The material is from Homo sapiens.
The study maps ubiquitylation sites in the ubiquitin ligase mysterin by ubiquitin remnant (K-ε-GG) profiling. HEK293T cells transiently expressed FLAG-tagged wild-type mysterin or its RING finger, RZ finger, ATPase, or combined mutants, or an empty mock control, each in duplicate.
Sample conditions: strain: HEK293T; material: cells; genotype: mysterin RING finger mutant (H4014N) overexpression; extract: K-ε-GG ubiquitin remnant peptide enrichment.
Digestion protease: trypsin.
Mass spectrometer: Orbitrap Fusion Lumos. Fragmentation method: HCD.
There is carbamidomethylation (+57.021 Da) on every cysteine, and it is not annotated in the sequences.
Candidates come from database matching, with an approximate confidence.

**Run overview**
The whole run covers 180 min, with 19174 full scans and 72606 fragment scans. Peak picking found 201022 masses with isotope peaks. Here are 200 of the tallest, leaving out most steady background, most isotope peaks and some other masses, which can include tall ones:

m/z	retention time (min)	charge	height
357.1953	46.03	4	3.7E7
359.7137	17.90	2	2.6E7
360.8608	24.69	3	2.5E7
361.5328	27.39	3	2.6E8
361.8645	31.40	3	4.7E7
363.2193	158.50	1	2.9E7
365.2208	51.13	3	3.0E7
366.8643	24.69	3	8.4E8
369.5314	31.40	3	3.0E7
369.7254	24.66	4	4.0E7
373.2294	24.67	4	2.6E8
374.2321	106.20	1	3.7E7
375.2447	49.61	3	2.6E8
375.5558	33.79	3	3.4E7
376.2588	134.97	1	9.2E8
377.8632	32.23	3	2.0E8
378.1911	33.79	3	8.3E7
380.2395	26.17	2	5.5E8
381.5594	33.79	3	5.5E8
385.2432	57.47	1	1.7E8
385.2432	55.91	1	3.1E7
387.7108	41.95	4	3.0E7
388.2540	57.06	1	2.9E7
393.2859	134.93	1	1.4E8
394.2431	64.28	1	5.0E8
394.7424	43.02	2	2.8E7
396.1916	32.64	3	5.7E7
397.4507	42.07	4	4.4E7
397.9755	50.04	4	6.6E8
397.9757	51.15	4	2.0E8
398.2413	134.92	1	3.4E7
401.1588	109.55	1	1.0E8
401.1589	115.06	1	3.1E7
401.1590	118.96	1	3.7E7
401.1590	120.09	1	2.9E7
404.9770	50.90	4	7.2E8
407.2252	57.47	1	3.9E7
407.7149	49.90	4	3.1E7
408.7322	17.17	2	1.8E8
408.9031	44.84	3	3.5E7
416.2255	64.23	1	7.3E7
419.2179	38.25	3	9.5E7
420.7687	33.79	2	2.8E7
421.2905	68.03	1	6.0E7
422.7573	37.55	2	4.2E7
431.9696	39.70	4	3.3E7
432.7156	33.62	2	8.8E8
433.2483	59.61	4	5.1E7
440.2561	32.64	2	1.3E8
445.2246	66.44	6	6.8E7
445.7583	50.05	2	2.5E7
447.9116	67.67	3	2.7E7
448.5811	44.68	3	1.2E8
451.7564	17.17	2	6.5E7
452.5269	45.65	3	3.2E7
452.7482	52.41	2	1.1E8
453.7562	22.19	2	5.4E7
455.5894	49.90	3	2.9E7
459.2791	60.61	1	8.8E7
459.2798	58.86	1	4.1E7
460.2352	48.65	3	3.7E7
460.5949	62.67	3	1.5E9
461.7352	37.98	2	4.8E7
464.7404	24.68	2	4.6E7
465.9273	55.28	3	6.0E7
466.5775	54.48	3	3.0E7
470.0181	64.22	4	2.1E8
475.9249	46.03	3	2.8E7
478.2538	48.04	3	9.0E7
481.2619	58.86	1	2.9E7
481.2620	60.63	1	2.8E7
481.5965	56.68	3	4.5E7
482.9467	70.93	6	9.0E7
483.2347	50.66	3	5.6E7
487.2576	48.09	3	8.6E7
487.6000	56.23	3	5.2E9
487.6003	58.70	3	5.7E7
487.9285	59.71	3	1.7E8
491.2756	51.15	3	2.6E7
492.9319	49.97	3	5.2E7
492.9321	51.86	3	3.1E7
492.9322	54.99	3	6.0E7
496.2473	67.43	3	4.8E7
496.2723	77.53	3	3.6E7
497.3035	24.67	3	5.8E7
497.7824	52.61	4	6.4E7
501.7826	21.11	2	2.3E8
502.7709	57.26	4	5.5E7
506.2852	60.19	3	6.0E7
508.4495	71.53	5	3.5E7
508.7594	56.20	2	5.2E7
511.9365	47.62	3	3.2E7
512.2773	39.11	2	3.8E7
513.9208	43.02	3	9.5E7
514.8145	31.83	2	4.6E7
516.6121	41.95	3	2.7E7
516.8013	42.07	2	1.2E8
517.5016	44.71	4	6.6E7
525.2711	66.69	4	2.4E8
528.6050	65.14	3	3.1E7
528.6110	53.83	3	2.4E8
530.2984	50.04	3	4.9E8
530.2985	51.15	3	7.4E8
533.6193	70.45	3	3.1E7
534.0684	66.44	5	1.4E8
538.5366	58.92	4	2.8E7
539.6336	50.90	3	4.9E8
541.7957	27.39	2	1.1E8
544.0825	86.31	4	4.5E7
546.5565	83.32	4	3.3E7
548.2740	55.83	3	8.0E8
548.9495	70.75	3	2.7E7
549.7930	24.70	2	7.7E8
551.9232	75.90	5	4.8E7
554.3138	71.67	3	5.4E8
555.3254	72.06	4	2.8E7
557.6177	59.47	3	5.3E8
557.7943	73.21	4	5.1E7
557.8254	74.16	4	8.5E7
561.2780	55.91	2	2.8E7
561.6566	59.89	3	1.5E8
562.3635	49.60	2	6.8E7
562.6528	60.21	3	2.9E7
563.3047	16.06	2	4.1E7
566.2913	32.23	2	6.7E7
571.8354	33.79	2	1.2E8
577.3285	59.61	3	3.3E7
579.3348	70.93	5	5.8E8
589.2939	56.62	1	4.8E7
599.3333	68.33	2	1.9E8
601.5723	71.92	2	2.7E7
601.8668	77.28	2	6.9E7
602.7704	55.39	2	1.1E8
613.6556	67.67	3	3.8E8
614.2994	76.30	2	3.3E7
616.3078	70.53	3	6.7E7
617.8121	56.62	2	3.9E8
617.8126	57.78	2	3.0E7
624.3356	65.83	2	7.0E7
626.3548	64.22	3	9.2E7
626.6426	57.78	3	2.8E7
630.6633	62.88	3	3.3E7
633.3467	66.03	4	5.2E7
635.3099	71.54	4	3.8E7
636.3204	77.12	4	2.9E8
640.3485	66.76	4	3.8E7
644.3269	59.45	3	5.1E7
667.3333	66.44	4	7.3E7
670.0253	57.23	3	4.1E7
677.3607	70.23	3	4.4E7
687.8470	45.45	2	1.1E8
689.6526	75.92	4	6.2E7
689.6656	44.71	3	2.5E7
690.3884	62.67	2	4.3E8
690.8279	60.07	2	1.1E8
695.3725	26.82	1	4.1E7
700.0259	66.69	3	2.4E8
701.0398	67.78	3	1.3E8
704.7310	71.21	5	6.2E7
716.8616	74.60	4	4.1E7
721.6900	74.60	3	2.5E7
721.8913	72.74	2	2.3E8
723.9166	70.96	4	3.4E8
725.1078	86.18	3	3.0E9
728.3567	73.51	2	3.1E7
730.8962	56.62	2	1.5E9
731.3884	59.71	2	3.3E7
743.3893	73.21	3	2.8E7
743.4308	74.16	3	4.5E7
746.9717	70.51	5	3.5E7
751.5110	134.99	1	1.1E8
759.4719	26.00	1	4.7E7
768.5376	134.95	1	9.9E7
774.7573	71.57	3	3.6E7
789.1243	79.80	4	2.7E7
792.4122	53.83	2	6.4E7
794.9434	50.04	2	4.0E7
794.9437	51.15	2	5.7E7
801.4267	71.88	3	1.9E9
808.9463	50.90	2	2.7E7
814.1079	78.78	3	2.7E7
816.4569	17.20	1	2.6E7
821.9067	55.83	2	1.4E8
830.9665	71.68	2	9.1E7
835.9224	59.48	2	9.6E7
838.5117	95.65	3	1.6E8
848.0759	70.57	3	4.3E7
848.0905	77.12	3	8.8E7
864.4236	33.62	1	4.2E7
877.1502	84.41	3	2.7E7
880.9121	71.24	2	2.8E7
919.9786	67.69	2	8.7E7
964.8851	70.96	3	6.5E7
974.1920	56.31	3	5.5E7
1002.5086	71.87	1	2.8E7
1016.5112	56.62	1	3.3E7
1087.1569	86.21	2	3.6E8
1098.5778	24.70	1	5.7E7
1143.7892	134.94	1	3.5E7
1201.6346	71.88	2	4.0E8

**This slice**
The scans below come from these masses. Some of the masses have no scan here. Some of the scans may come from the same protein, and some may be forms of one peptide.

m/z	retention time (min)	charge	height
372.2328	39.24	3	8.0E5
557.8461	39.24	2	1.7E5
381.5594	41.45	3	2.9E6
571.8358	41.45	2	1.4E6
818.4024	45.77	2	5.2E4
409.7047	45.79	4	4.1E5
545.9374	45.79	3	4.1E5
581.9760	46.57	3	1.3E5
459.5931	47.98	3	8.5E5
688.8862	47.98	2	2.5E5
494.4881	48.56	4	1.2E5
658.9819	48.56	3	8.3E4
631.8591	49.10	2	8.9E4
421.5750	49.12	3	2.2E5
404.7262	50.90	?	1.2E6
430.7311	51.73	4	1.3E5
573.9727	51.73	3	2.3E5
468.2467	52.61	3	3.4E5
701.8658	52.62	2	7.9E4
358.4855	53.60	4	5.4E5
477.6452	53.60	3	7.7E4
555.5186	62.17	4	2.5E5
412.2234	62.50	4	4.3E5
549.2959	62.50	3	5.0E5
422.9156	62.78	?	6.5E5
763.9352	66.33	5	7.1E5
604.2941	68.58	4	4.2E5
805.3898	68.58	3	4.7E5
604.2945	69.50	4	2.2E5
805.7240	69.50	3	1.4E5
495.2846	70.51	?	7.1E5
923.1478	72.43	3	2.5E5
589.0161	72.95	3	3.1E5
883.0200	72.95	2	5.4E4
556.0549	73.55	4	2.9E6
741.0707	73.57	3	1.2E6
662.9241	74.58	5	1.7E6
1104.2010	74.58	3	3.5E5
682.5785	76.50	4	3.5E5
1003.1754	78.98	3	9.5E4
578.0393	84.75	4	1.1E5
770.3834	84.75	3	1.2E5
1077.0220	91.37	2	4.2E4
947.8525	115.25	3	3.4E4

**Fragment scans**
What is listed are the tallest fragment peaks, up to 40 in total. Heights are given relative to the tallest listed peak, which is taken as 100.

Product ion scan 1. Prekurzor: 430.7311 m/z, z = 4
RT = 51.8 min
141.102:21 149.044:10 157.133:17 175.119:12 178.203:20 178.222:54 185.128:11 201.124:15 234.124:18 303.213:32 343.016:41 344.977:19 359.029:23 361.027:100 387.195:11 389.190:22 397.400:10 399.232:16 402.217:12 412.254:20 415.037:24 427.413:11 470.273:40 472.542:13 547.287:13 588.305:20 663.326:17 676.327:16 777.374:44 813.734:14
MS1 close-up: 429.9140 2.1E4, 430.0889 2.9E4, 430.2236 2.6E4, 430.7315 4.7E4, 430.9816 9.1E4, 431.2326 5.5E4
Proposed peptide: K(gg)GVAINFVTEEDKR
Confidence in the match: confident
From: Eukaryotic initiation factor 4A-II (EIF4A2, Q14240)
Peak labels: 175.119 = y1 | 303.213 = y2 | 547.287 = y4 | 676.327 = y5 | 777.374 = y6 | 389.190 = y6 2+ | 399.232 = b3 | 470.273 = b4

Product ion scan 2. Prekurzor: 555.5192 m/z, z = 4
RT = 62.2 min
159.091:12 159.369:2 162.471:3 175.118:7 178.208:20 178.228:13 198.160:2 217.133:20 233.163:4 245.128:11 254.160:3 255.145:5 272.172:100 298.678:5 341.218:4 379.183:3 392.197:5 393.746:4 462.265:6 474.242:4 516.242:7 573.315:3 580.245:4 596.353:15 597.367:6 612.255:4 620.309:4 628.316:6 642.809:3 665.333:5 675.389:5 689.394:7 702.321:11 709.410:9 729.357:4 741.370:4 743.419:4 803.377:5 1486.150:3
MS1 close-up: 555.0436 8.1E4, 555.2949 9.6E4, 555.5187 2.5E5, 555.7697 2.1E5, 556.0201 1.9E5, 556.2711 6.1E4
Proposed peptide: PFFIDHNTK(gg)TTTWEDPR
Confidence in the match: confident
From: E3 ubiquitin-protein ligase NEDD4-like (NEDD4L, Q96PU5) (or a close relative)
Peak labels: 175.118 = y1 | 272.172 = y2 | 516.242 = y4 | 702.321 = y5 | 803.377 = y6 | 245.128 = b2 | 392.197 = b3 | 620.309 = b5 | 379.183 = b6 2+ | 254.160 = y2-H2O | 255.145 = y2-NH3 | 217.133 = a2 | 159.091 = imm. W

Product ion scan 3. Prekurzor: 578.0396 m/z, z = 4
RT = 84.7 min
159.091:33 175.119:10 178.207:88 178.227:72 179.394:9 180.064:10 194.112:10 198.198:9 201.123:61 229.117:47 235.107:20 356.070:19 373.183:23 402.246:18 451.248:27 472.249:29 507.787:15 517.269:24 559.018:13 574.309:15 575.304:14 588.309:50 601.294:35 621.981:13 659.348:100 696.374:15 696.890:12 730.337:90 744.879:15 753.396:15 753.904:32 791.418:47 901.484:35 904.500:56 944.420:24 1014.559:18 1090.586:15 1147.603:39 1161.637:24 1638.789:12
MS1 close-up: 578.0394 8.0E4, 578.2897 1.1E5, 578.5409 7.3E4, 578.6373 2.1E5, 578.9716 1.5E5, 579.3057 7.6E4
Proposed peptide: RSEVEEVDFAGWLCK(gg)TLR
Confidence in the match: confident
From: Dual specificity mitogen-activated protein kinase kinase 2 (MAP2K2, P36507)
Peak labels: 175.119 = y1 | 791.418 = y5 | 904.500 = y6 | 1090.586 = y7 | 1147.603 = y8 | 574.309 = y8 2+ | 373.183 = b3 | 472.249 = b4 | 601.294 = b5 | 730.337 = b6 | 944.420 = b8 | 159.091 = imm. W

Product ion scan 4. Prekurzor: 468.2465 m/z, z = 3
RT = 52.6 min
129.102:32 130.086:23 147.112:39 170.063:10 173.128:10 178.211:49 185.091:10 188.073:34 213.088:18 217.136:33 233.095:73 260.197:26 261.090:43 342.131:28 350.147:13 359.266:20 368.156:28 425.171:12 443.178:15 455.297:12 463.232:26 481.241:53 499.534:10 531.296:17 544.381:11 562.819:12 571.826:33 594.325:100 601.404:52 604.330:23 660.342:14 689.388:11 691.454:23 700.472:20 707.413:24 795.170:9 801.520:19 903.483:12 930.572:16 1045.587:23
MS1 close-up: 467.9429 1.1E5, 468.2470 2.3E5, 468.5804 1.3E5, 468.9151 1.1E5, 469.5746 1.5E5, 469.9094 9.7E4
Proposed peptide: MEPDETVK(gg)VLK
Confidence in the match: confident
From: UV excision repair protein RAD23 homolog A (RAD23A, P54725)
Peak labels: 147.112 = y1 | 260.197 = y2 | 359.266 = y3 | 601.404 = y4 | 700.472 = y5 | 801.520 = y6 | 930.572 = y7 | 1045.587 = y8 | 571.826 = y9 2+ | 261.090 = b2 | 129.102 = y1-H2O | 130.086 = y1-NH3 | 562.819 = y9-H2O 2+ | 233.095 = a2 | 342.131 = internal EPD | 443.178 = internal PDET | 455.297 = internal K(gg)VL

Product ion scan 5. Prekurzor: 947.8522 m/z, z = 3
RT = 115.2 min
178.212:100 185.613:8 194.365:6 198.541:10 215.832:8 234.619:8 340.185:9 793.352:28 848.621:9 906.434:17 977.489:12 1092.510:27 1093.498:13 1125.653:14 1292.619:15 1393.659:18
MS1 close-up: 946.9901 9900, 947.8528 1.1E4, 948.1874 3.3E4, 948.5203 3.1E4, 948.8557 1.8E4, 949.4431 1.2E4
Proposed peptide: LLK(gg)FPEIVAPLLTSIDAISLECER
Confidence in the match: fairly confident
From: Mevalonate kinase (MVK, Q03426)
Peak labels: 793.352 = y6 | 906.434 = y7 | 977.489 = y8 | 1092.510 = y9 | 1292.619 = y11 | 1393.659 = y12 | 1125.653 = b9 | 340.185 = internal PEI

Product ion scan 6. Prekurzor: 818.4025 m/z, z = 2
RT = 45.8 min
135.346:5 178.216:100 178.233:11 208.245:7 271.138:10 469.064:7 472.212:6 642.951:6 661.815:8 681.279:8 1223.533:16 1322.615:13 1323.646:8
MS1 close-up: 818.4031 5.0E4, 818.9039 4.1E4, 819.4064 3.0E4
Proposed peptide: AK(gg)VGELKDDDFER
Confidence in the match: fairly confident
From: Dual specificity mitogen-activated protein kinase kinase 2 (MAP2K2, P36507)
Peak labels: 681.279 = y5 | 1223.533 = y10 | 1322.615 = y11 | 661.815 = y11 2+

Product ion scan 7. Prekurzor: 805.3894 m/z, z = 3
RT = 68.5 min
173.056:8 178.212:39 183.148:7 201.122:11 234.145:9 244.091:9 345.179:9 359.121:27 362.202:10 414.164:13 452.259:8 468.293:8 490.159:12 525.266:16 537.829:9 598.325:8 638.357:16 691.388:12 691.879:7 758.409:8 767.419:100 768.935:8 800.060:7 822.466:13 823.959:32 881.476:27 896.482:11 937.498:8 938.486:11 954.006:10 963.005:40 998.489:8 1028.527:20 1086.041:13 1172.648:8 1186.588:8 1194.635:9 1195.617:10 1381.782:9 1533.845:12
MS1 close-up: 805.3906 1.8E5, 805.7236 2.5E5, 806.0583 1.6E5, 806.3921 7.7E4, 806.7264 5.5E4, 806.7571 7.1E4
Proposed peptide: GDADMYDLPK(gg)KEDALLYQSK
Confidence in the match: fairly confident
From: Emerin (EMD, P50402)
Peak labels: 234.145 = y2 | 362.202 = y3 | 525.266 = y4 | 638.357 = y5 | 822.466 = y7 | 937.498 = y8 | 1194.635 = y10 | 1533.845 = y12 | 767.419 = y12 2+ | 823.959 = y13 2+ | 881.476 = y14 2+ | 963.005 = y15 2+ | 1028.527 = y16 2+ | 1086.041 = y17 2+ | 173.056 = b2 | 244.091 = b3 | 359.121 = b4 | 490.159 = b5 | 345.179 = y3-NH3 | 758.409 = y12-H2O 2+ | 954.006 = y15-H2O 2+ | 468.293 = internal PK(gg)K

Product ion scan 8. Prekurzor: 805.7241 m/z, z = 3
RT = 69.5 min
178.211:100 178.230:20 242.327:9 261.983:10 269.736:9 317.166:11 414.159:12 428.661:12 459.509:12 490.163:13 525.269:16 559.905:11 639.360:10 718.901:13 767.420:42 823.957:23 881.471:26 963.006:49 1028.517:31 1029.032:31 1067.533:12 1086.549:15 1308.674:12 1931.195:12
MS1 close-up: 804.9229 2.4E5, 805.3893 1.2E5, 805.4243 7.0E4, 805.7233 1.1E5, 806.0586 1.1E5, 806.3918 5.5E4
Proposed peptide: GDADMYDLPKK(gg)EDALLYQSK at M+1
Confidence in the match: leaning
Also possible: GDADMYDLPK(gg)KEDALLYQSK at M+1 [doubtful]
Same sequence; the site is what is uncertain.
From: Emerin (EMD, P50402)
Peak labels for the first candidate: 525.269 = y4 | 1308.674 = y10 | 718.901 = y11 2+ | 767.420 = y12 2+ | 823.957 = y13 2+ | 881.471 = y14 2+ | 963.006 = y15 2+ | 1028.517 = y16 2+ | 490.163 = b5

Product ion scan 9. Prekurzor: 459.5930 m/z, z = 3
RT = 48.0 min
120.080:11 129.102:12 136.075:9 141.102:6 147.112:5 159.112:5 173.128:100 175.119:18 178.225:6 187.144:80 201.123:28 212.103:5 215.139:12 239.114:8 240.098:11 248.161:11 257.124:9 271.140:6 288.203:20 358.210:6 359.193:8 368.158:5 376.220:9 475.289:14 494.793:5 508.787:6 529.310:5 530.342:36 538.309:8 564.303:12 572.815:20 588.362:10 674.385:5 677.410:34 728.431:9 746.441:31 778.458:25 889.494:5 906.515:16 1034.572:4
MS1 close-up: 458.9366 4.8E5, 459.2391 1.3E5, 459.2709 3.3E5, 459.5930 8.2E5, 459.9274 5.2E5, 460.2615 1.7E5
Proposed peptide: TLQQQTFK(gg)IR
Confidence in the match: confident
From: UV excision repair protein RAD23 homolog A (RAD23A, P54725)
Peak labels: 175.119 = y1 | 288.203 = y2 | 530.342 = y3 | 677.410 = y4 | 778.458 = y5 | 906.515 = y6 | 1034.572 = y7 | 215.139 = b2 | 889.494 = y6-NH3 | 508.787 = y7-H2O 2+ | 572.815 = y8-H2O 2+ | 187.144 = a2 | 257.124 = internal QQ | 120.080 = imm. F

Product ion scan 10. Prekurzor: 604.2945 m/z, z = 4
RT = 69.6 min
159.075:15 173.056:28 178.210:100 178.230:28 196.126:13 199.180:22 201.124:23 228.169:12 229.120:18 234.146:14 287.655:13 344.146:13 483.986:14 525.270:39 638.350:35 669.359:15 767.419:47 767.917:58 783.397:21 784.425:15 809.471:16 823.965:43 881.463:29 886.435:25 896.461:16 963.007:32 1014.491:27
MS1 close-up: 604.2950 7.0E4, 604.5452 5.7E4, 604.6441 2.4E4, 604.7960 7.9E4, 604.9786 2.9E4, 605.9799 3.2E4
Same neutral mass as scan 7, in a different charge state. Shared peaks include that scan's b2, y2, y4, y5, y12 2+, y13 2+, y14 2+ and y15 2+.
Proposed peptide: GDADMYDLPK(gg)KEDALLYQSK
Confidence in the match: tentative
Also possible: GDADMYDLPKK(gg)EDALLYQSK [doubtful]
Same sequence; the site is what is uncertain.
From: Emerin (EMD, P50402)
Peak labels for the first candidate: 234.146 = y2 | 525.270 = y4 | 638.350 = y5 | 767.419 = y12 2+ | 823.965 = y13 2+ | 881.463 = y14 2+ | 963.007 = y15 2+ | 173.056 = b2 | 783.397 = internal PK(gg)KEDA | 767.917 = y12 2+ isotope

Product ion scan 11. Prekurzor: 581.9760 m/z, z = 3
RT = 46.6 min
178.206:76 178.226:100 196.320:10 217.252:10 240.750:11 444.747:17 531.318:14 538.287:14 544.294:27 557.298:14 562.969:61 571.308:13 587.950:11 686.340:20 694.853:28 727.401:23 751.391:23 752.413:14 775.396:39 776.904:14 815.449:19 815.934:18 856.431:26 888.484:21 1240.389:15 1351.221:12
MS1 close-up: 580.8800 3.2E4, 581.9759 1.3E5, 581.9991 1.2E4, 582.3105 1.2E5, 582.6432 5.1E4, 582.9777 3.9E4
Proposed peptide: K(gg)LEELELDEQQKK
Confidence in the match: confident
From: Dual specificity mitogen-activated protein kinase kinase 2 (MAP2K2, P36507)
Peak labels: 531.318 = y4 | 775.396 = y6 | 888.484 = y7 | 444.747 = y7 2+ | 694.853 = y11 2+ | 751.391 = y12 2+ | 727.401 = b5 | 856.431 = b6 | 557.298 = y9-NH3 2+ | 686.340 = y11-NH3 2+

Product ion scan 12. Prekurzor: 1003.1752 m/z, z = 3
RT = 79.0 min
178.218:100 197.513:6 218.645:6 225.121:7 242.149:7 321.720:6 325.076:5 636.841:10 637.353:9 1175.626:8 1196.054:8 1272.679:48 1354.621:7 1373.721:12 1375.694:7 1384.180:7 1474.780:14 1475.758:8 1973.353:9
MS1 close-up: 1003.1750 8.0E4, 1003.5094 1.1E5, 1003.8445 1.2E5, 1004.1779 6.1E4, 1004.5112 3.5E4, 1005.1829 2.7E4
Proposed peptide: LQSLDTSFLEQGDVTTPTSEQVEK(gg)LK
Confidence in the match: tentative
From: Mevalonate kinase (MVK, Q03426), if the peptide is right
Peak labels: 1175.626 = y9 | 1272.679 = y10 | 636.841 = y10 2+ | 1373.721 = y11 | 1474.780 = y12 | 242.149 = b2 | 225.121 = b2-NH3

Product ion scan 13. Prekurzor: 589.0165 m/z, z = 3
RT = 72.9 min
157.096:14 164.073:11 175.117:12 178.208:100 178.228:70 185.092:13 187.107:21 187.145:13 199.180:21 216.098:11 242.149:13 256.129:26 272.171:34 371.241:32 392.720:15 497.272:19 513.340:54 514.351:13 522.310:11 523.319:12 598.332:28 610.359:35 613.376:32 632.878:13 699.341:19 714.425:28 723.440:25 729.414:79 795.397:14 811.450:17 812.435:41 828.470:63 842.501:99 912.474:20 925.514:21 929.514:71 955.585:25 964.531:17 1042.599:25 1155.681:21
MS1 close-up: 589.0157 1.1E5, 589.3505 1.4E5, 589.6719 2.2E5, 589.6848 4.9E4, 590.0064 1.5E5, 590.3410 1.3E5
Proposed peptide: SPALQILLTNTK(gg)VPR
Confidence in the match: confident
From: Mevalonate kinase (MVK, Q03426)
Peak labels: 175.117 = y1 | 272.171 = y2 | 371.241 = y3 | 613.376 = y4 | 714.425 = y5 | 828.470 = y6 | 929.514 = y7 | 1042.599 = y8 | 1155.681 = y9 | 185.092 = b2 | 256.129 = b3 | 497.272 = b5 | 610.359 = b6 | 723.440 = b7 | 157.096 = a2 | 216.098 = internal TN | 242.149 = internal LQ

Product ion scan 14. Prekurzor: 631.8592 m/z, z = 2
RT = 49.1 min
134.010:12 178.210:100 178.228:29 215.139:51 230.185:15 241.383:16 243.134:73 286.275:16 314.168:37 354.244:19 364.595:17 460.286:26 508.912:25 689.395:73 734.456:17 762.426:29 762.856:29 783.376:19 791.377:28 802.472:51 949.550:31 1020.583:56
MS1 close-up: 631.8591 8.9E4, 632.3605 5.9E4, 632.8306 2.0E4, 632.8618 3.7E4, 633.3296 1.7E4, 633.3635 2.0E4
Proposed peptide: LEAFLTQK(gg)AK
Confidence in the match: fairly confident
Also possible: LEAFLTQKAK(gg) [doubtful]
Same sequence; the site is what is uncertain.
From: Dual specificity mitogen-activated protein kinase kinase 2 (MAP2K2, P36507)
Peak labels for the first candidate: 460.286 = y3 | 689.395 = y5 | 802.472 = y6 | 949.550 = y7 | 1020.583 = y8 | 243.134 = b2 | 314.168 = b3 | 215.139 = a2

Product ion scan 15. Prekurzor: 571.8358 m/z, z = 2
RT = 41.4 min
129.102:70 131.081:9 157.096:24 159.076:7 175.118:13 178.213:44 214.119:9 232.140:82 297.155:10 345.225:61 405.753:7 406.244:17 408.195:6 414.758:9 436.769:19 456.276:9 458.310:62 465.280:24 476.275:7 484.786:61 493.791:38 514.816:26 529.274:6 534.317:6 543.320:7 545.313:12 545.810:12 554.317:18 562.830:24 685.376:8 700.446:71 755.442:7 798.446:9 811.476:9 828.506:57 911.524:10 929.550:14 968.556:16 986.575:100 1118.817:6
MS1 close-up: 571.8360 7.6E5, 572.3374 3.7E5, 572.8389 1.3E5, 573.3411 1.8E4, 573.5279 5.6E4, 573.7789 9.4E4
Proposed peptide: GVGTQK(gg)IIGR
Confidence in the match: confident
From: Protein DDI1 homolog 2 (DDI2, Q5TDH0)
Peak labels: 175.118 = y1 | 232.140 = y2 | 345.225 = y3 | 458.310 = y4 | 700.446 = y5 | 828.506 = y6 | 414.758 = y6 2+ | 929.550 = y7 | 465.280 = y7 2+ | 986.575 = y8 | 493.791 = y8 2+ | 543.320 = y9 2+ | 157.096 = b2 | 214.119 = b3 | 798.446 = b7 | 911.524 = b8 | 456.276 = b8 2+ | 968.556 = b9 | 484.786 = b9 2+ | 811.476 = y6-NH3 | 406.244 = y6-NH3 2+ | 534.317 = y9-H2O 2+ | 297.155 = b4-H2O | 476.275 = b9-NH3 2+ | 129.102 = a2 | 562.830 = prec-H2O 2+ | 131.081 = internal GT-CO | 159.076 = internal GT | 529.274 = internal GTQK(gg)

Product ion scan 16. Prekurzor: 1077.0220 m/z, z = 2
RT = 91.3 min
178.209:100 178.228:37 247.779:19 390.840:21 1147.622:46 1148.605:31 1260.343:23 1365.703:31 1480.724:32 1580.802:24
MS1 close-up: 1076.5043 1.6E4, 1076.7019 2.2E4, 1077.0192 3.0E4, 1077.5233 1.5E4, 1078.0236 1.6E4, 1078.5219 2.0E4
Proposed peptide: SEVEEVDFAGWLCK(gg)TLR
Confidence in the match: tentative
From: Dual specificity mitogen-activated protein kinase kinase 2 (MAP2K2, P36507), if the peptide is right
Peak labels: 1147.622 = y8 | 1365.703 = y10 | 1480.724 = y11

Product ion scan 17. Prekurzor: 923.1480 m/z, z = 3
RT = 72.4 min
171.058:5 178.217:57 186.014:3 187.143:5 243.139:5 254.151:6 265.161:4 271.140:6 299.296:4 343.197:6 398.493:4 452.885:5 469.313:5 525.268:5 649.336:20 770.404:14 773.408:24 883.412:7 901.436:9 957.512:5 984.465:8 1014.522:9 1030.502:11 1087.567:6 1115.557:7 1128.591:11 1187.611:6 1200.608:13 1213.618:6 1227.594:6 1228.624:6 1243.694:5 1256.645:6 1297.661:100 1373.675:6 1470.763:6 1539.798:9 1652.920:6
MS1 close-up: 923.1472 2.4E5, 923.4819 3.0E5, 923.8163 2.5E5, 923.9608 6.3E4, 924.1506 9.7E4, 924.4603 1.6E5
Proposed peptide: LTGAGGGGCGITLLK(gg)PGLEQPEVEATK
Confidence in the match: fairly confident
From: Mevalonate kinase (MVK, Q03426)
Peak labels: 773.408 = y7 | 1030.502 = y9 | 1200.608 = y11 | 1297.661 = y12 | 649.336 = y12 2+ | 1539.798 = y13 | 770.404 = y13 2+ | 343.197 = b4 | 1115.557 = b13 | 1228.624 = b14 | 1470.763 = b15 | 254.151 = b3-H2O | 883.412 = b11-H2O | 984.465 = b12-H2O | 187.143 = a2 | 469.313 = internal LLK(gg) | 525.268 = internal PGLEQ

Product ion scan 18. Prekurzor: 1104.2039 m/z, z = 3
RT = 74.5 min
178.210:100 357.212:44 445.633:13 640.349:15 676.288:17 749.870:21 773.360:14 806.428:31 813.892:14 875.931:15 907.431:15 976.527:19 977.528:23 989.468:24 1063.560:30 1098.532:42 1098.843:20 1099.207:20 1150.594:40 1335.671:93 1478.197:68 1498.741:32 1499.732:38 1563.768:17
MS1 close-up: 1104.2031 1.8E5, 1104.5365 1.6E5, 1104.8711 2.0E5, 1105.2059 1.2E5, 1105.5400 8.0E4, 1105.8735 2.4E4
Proposed peptide: KVEPWK(gg)EQFFESYYGQSSGLSLEDSKK
Confidence in the match: fairly confident
From: Putative Polycomb group protein ASXL2 (ASXL2, Q76L83)
Peak labels: 806.428 = y7 | 976.527 = y9 | 1063.560 = y10 | 1150.594 = y11 | 1335.671 = y13 | 1498.741 = y14 | 749.870 = y14 2+ | 357.212 = b3 | 640.349 = b5 | 1098.532 = prec-NH3 3+ | 977.528 = y9 isotope | 1499.732 = y14 isotope

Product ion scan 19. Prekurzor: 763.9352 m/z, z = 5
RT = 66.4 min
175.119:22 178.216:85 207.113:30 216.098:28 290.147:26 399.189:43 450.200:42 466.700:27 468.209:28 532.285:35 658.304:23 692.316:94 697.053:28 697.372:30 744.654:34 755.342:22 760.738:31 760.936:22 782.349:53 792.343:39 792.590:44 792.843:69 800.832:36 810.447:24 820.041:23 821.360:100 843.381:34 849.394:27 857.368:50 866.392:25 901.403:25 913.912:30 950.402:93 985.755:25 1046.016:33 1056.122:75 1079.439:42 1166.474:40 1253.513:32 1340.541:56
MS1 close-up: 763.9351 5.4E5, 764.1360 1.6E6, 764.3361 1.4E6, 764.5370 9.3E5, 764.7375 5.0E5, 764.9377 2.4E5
Proposed peptide: QSVTSFPDADAFHHQVHDDDLLSSSEEECK(gg)DR
Confidence in the match: fairly confident
From: Emerin (EMD, P50402)
Peak labels: 175.119 = y1 | 290.147 = y2 | 532.285 = y3 | 692.316 = y4 | 821.360 = y5 | 950.402 = y6 | 1079.439 = y7 | 1166.474 = y8 | 1253.513 = y9 | 1340.541 = y10 | 1056.122 = y26 3+ | 216.098 = b2 | 466.700 = y6-H2O 2+ | 399.189 = b4-NH3

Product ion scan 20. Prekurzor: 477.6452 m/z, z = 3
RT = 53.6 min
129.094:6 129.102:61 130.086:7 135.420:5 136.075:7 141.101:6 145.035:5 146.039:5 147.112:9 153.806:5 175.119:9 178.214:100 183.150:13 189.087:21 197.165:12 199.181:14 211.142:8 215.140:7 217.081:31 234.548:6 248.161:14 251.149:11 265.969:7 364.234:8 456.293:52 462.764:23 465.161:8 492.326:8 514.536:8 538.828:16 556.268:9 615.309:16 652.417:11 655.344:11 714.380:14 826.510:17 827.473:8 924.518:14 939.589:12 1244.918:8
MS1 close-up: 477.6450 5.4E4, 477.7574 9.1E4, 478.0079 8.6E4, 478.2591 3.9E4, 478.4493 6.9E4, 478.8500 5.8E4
Proposed peptide: KLIHLEIKPAIR
Confidence in the match: fairly confident
From: Dual specificity mitogen-activated protein kinase kinase 2 (MAP2K2, P36507) (or a close relative)
Peak labels: 175.119 = y1 | 456.293 = y4 | 826.510 = y7 | 939.589 = y8 | 538.828 = y9 2+ | 492.326 = b4

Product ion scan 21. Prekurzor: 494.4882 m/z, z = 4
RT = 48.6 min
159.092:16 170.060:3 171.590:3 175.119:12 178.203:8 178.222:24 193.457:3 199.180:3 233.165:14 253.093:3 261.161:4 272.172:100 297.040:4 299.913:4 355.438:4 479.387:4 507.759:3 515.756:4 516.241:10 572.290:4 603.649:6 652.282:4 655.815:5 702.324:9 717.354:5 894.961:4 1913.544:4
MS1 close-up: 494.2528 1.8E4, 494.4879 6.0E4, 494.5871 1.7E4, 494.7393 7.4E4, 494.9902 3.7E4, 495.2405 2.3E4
Against scan 2, the neutral mass is about 244.12 Da lighter. Recurring here: that scan's y1, y2, y4 and y5.
Proposed peptide: FIDHNTK(gg)TTTWEDPR
Confidence in the match: fairly confident
From: E3 ubiquitin-protein ligase NEDD4-like (NEDD4L, Q96PU5) (or a close relative)
Peak labels: 175.119 = y1 | 272.172 = y2 | 516.241 = y4 | 702.324 = y5 | 261.161 = b2 | 233.165 = a2 | 253.093 = internal DH | 159.092 = imm. W

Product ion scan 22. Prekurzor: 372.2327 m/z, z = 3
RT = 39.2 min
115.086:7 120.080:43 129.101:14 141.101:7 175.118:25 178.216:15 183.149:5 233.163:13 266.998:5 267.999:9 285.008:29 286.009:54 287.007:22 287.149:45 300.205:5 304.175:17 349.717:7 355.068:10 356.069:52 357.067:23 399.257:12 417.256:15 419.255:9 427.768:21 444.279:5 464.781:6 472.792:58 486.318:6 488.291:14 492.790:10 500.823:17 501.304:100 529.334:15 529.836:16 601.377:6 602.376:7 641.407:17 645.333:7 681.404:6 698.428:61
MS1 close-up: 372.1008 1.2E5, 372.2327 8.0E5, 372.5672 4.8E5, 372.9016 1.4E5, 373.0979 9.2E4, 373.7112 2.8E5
Proposed peptide: LFRPLAK(gg)R
Confidence in the match: confident
From: Ceramide synthase 1 (CERS1, P27544)
Peak labels: 175.118 = y1 | 488.291 = y3 | 601.377 = y4 | 427.768 = y6 2+ | 501.304 = y7 2+ | 417.256 = b3 | 698.428 = b6 | 349.717 = b6 2+ | 419.255 = y6-NH3 2+ | 492.790 = y7-NH3 2+ | 399.257 = b3-H2O | 681.404 = b6-NH3 | 233.163 = a2 | 304.175 = internal FR | 120.080 = imm. F

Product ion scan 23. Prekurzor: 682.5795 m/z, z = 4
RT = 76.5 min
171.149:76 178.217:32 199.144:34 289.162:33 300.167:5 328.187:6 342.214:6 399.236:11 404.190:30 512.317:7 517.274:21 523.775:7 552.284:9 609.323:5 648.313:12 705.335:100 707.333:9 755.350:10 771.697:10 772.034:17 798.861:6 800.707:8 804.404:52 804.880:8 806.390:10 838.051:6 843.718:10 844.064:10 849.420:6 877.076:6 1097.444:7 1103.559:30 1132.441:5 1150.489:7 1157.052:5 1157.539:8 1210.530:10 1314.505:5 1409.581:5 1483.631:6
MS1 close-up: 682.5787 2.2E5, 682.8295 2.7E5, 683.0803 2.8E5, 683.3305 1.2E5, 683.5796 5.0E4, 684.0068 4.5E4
Proposed peptide: no reliable match

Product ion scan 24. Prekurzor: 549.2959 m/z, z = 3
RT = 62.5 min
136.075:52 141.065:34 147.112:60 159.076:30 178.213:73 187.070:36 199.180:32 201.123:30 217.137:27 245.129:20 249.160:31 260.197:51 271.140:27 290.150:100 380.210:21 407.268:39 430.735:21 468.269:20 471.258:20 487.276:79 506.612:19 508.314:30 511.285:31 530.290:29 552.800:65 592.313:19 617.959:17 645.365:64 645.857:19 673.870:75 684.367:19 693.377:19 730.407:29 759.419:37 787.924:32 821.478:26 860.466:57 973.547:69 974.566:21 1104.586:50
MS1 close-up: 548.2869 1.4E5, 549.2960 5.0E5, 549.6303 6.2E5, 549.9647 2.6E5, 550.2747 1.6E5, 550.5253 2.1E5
Proposed peptide: ADLK(gg)MLTNHTFIK
Confidence in the match: confident
From: Dual specificity mitogen-activated protein kinase kinase 2 (MAP2K2, P36507)
Peak labels: 147.112 = y1 | 260.197 = y2 | 407.268 = y3 | 508.314 = y4 | 645.365 = y5 | 759.419 = y6 | 380.210 = y6 2+ | 860.466 = y7 | 430.735 = y7 2+ | 973.547 = y8 | 487.276 = y8 2+ | 1104.586 = y9 | 552.800 = y9 2+ | 673.870 = y10 2+ | 730.407 = y11 2+ | 787.924 = y12 2+ | 187.070 = b2 | 159.076 = a2 | 471.258 = internal DLK(gg)

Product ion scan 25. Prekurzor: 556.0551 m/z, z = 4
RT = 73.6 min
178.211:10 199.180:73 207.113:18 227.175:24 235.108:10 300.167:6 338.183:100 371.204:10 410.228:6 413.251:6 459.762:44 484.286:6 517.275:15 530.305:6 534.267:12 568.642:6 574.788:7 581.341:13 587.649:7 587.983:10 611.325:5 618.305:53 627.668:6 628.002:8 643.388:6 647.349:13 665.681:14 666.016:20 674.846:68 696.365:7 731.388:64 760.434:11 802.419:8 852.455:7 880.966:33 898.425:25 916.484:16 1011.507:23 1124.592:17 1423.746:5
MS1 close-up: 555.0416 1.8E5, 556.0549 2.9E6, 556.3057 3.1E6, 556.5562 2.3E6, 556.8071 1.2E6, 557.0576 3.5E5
Proposed peptide: LIYAGK(gg)ILSDDVPIRDYR
Confidence in the match: confident
From: UV excision repair protein RAD23 homolog A (RAD23A, P54725)
Peak labels: 338.183 = y2 | 410.228 = y6 2+ | 459.762 = y7 2+ | 517.275 = y8 2+ | 574.788 = y9 2+ | 618.305 = y10 2+ | 674.846 = y11 2+ | 731.388 = y12 2+ | 852.455 = y13 2+ | 568.642 = y13 3+ | 880.966 = y14 2+ | 587.649 = y14 3+ | 916.484 = y15 2+ | 611.325 = y15 3+ | 665.681 = y16 3+ | 227.175 = b2 | 760.434 = b6 | 802.419 = y6-NH3 | 199.180 = a2 | 207.113 = internal YA-CO | 235.108 = internal YA | 300.167 = internal GK(gg) | 371.204 = internal AGK(gg) | 413.251 = internal GK(gg)I | 484.286 = internal AGK(gg)I | 534.267 = internal YAGK(gg) | 587.983 = y14 3+ isotope | 666.016 = y16 3+ isotope

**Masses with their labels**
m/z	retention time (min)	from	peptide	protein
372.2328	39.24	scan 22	LFRPLAK(gg)R	CERS1
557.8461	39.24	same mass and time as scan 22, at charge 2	LFRPLAK(gg)R	CERS1
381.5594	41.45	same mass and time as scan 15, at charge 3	GVGTQK(gg)IIGR	DDI2
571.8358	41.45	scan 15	GVGTQK(gg)IIGR	DDI2
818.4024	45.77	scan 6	AK(gg)VGELKDDDFER	MAP2K2
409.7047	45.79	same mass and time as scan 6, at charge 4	AK(gg)VGELKDDDFER	MAP2K2
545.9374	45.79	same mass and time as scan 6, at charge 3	AK(gg)VGELKDDDFER	MAP2K2
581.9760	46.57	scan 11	K(gg)LEELELDEQQKK	MAP2K2
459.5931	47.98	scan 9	TLQQQTFK(gg)IR	RAD23A
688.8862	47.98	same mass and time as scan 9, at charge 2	TLQQQTFK(gg)IR	RAD23A
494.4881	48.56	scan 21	FIDHNTK(gg)TTTWEDPR	NEDD4L (or a close relative)
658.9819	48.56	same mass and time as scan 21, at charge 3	FIDHNTK(gg)TTTWEDPR	NEDD4L (or a close relative)
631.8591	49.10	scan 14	LEAFLTQK(gg)AK (site uncertain)	MAP2K2
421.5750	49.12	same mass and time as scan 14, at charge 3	LEAFLTQK(gg)AK (site uncertain)	MAP2K2
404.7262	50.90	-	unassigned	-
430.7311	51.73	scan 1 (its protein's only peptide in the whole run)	K(gg)GVAINFVTEEDKR	EIF4A2 (rests on one peptide)
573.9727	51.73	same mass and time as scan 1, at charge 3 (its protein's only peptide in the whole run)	K(gg)GVAINFVTEEDKR	EIF4A2 (rests on one peptide)
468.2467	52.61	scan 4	MEPDETVK(gg)VLK	RAD23A
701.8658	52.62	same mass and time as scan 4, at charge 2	MEPDETVK(gg)VLK	RAD23A
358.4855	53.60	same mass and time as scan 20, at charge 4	KLIHLEIKPAIR	MAP2K2 (or a close relative)
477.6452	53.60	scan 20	KLIHLEIKPAIR	MAP2K2 (or a close relative)
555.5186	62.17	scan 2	PFFIDHNTK(gg)TTTWEDPR	NEDD4L (or a close relative)
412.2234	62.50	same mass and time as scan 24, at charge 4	ADLK(gg)MLTNHTFIK	MAP2K2
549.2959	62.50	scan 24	ADLK(gg)MLTNHTFIK	MAP2K2
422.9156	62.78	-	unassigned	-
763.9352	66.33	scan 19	QSVTSFPDADAFHHQVHDDDLLSSSEEECK(gg)DR	EMD
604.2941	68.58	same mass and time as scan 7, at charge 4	GDADMYDLPK(gg)KEDALLYQSK	EMD
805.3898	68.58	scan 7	GDADMYDLPK(gg)KEDALLYQSK	EMD
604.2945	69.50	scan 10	GDADMYDLPK(gg)KEDALLYQSK (site uncertain)	EMD
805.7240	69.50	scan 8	GDADMYDLPKK(gg)EDALLYQSK at M+1 (site uncertain)	EMD
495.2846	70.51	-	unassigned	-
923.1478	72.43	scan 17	LTGAGGGGCGITLLK(gg)PGLEQPEVEATK	MVK
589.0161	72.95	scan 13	SPALQILLTNTK(gg)VPR	MVK
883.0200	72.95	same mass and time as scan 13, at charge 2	SPALQILLTNTK(gg)VPR	MVK
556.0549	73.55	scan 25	LIYAGK(gg)ILSDDVPIRDYR	RAD23A
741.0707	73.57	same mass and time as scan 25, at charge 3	LIYAGK(gg)ILSDDVPIRDYR	RAD23A
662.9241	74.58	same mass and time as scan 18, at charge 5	KVEPWK(gg)EQFFESYYGQSSGLSLEDSKK	ASXL2
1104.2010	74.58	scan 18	KVEPWK(gg)EQFFESYYGQSSGLSLEDSKK	ASXL2
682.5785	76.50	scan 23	unassigned	-
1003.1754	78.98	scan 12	LQSLDTSFLEQGDVTTPTSEQVEK(gg)LK (uncertain)	MVK, if the peptide is right
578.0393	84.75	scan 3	RSEVEEVDFAGWLCK(gg)TLR	MAP2K2
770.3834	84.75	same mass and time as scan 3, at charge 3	RSEVEEVDFAGWLCK(gg)TLR	MAP2K2
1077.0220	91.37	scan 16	SEVEEVDFAGWLCK(gg)TLR (uncertain)	MAP2K2, if the peptide is right
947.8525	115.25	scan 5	LLK(gg)FPEIVAPLLTSIDAISLECER	MVK

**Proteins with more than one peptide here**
- Scans 2 and 21: 2 peptides of E3 ubiquitin-protein ligase NEDD4-like (NEDD4L, Q96PU5). These scans cover residues 513-529 of its 975 residues. Each could also come from a close relative.
- Scans 3, 6, 11, 14, 20 and 24: 6 peptides of Dual specificity mitogen-activated protein kinase kinase 2 (MAP2K2, P36507). These scans cover residues 40-52, 54-74, 101-112 and 358-388 of its 400 residues. 1 of the peptides could also come from a close relative. Scan 16 may belong here too.
- Scans 4, 9 and 25: 3 peptides of UV excision repair protein RAD23 homolog A (RAD23A, P54725). These scans cover residues 9-29 and 48-65 of its 363 residues.
- Scans 5, 13 and 17: 3 peptides of Mevalonate kinase (MVK, Q03426). These scans cover residues 227-241, 254-277 and 331-357 of its 396 residues. Scan 12 may belong here too.
- Scans 7, 8, 10 and 19: 2 peptides of Emerin (EMD, P50402). These scans cover residues 69-88 and 119-150 of its 254 residues.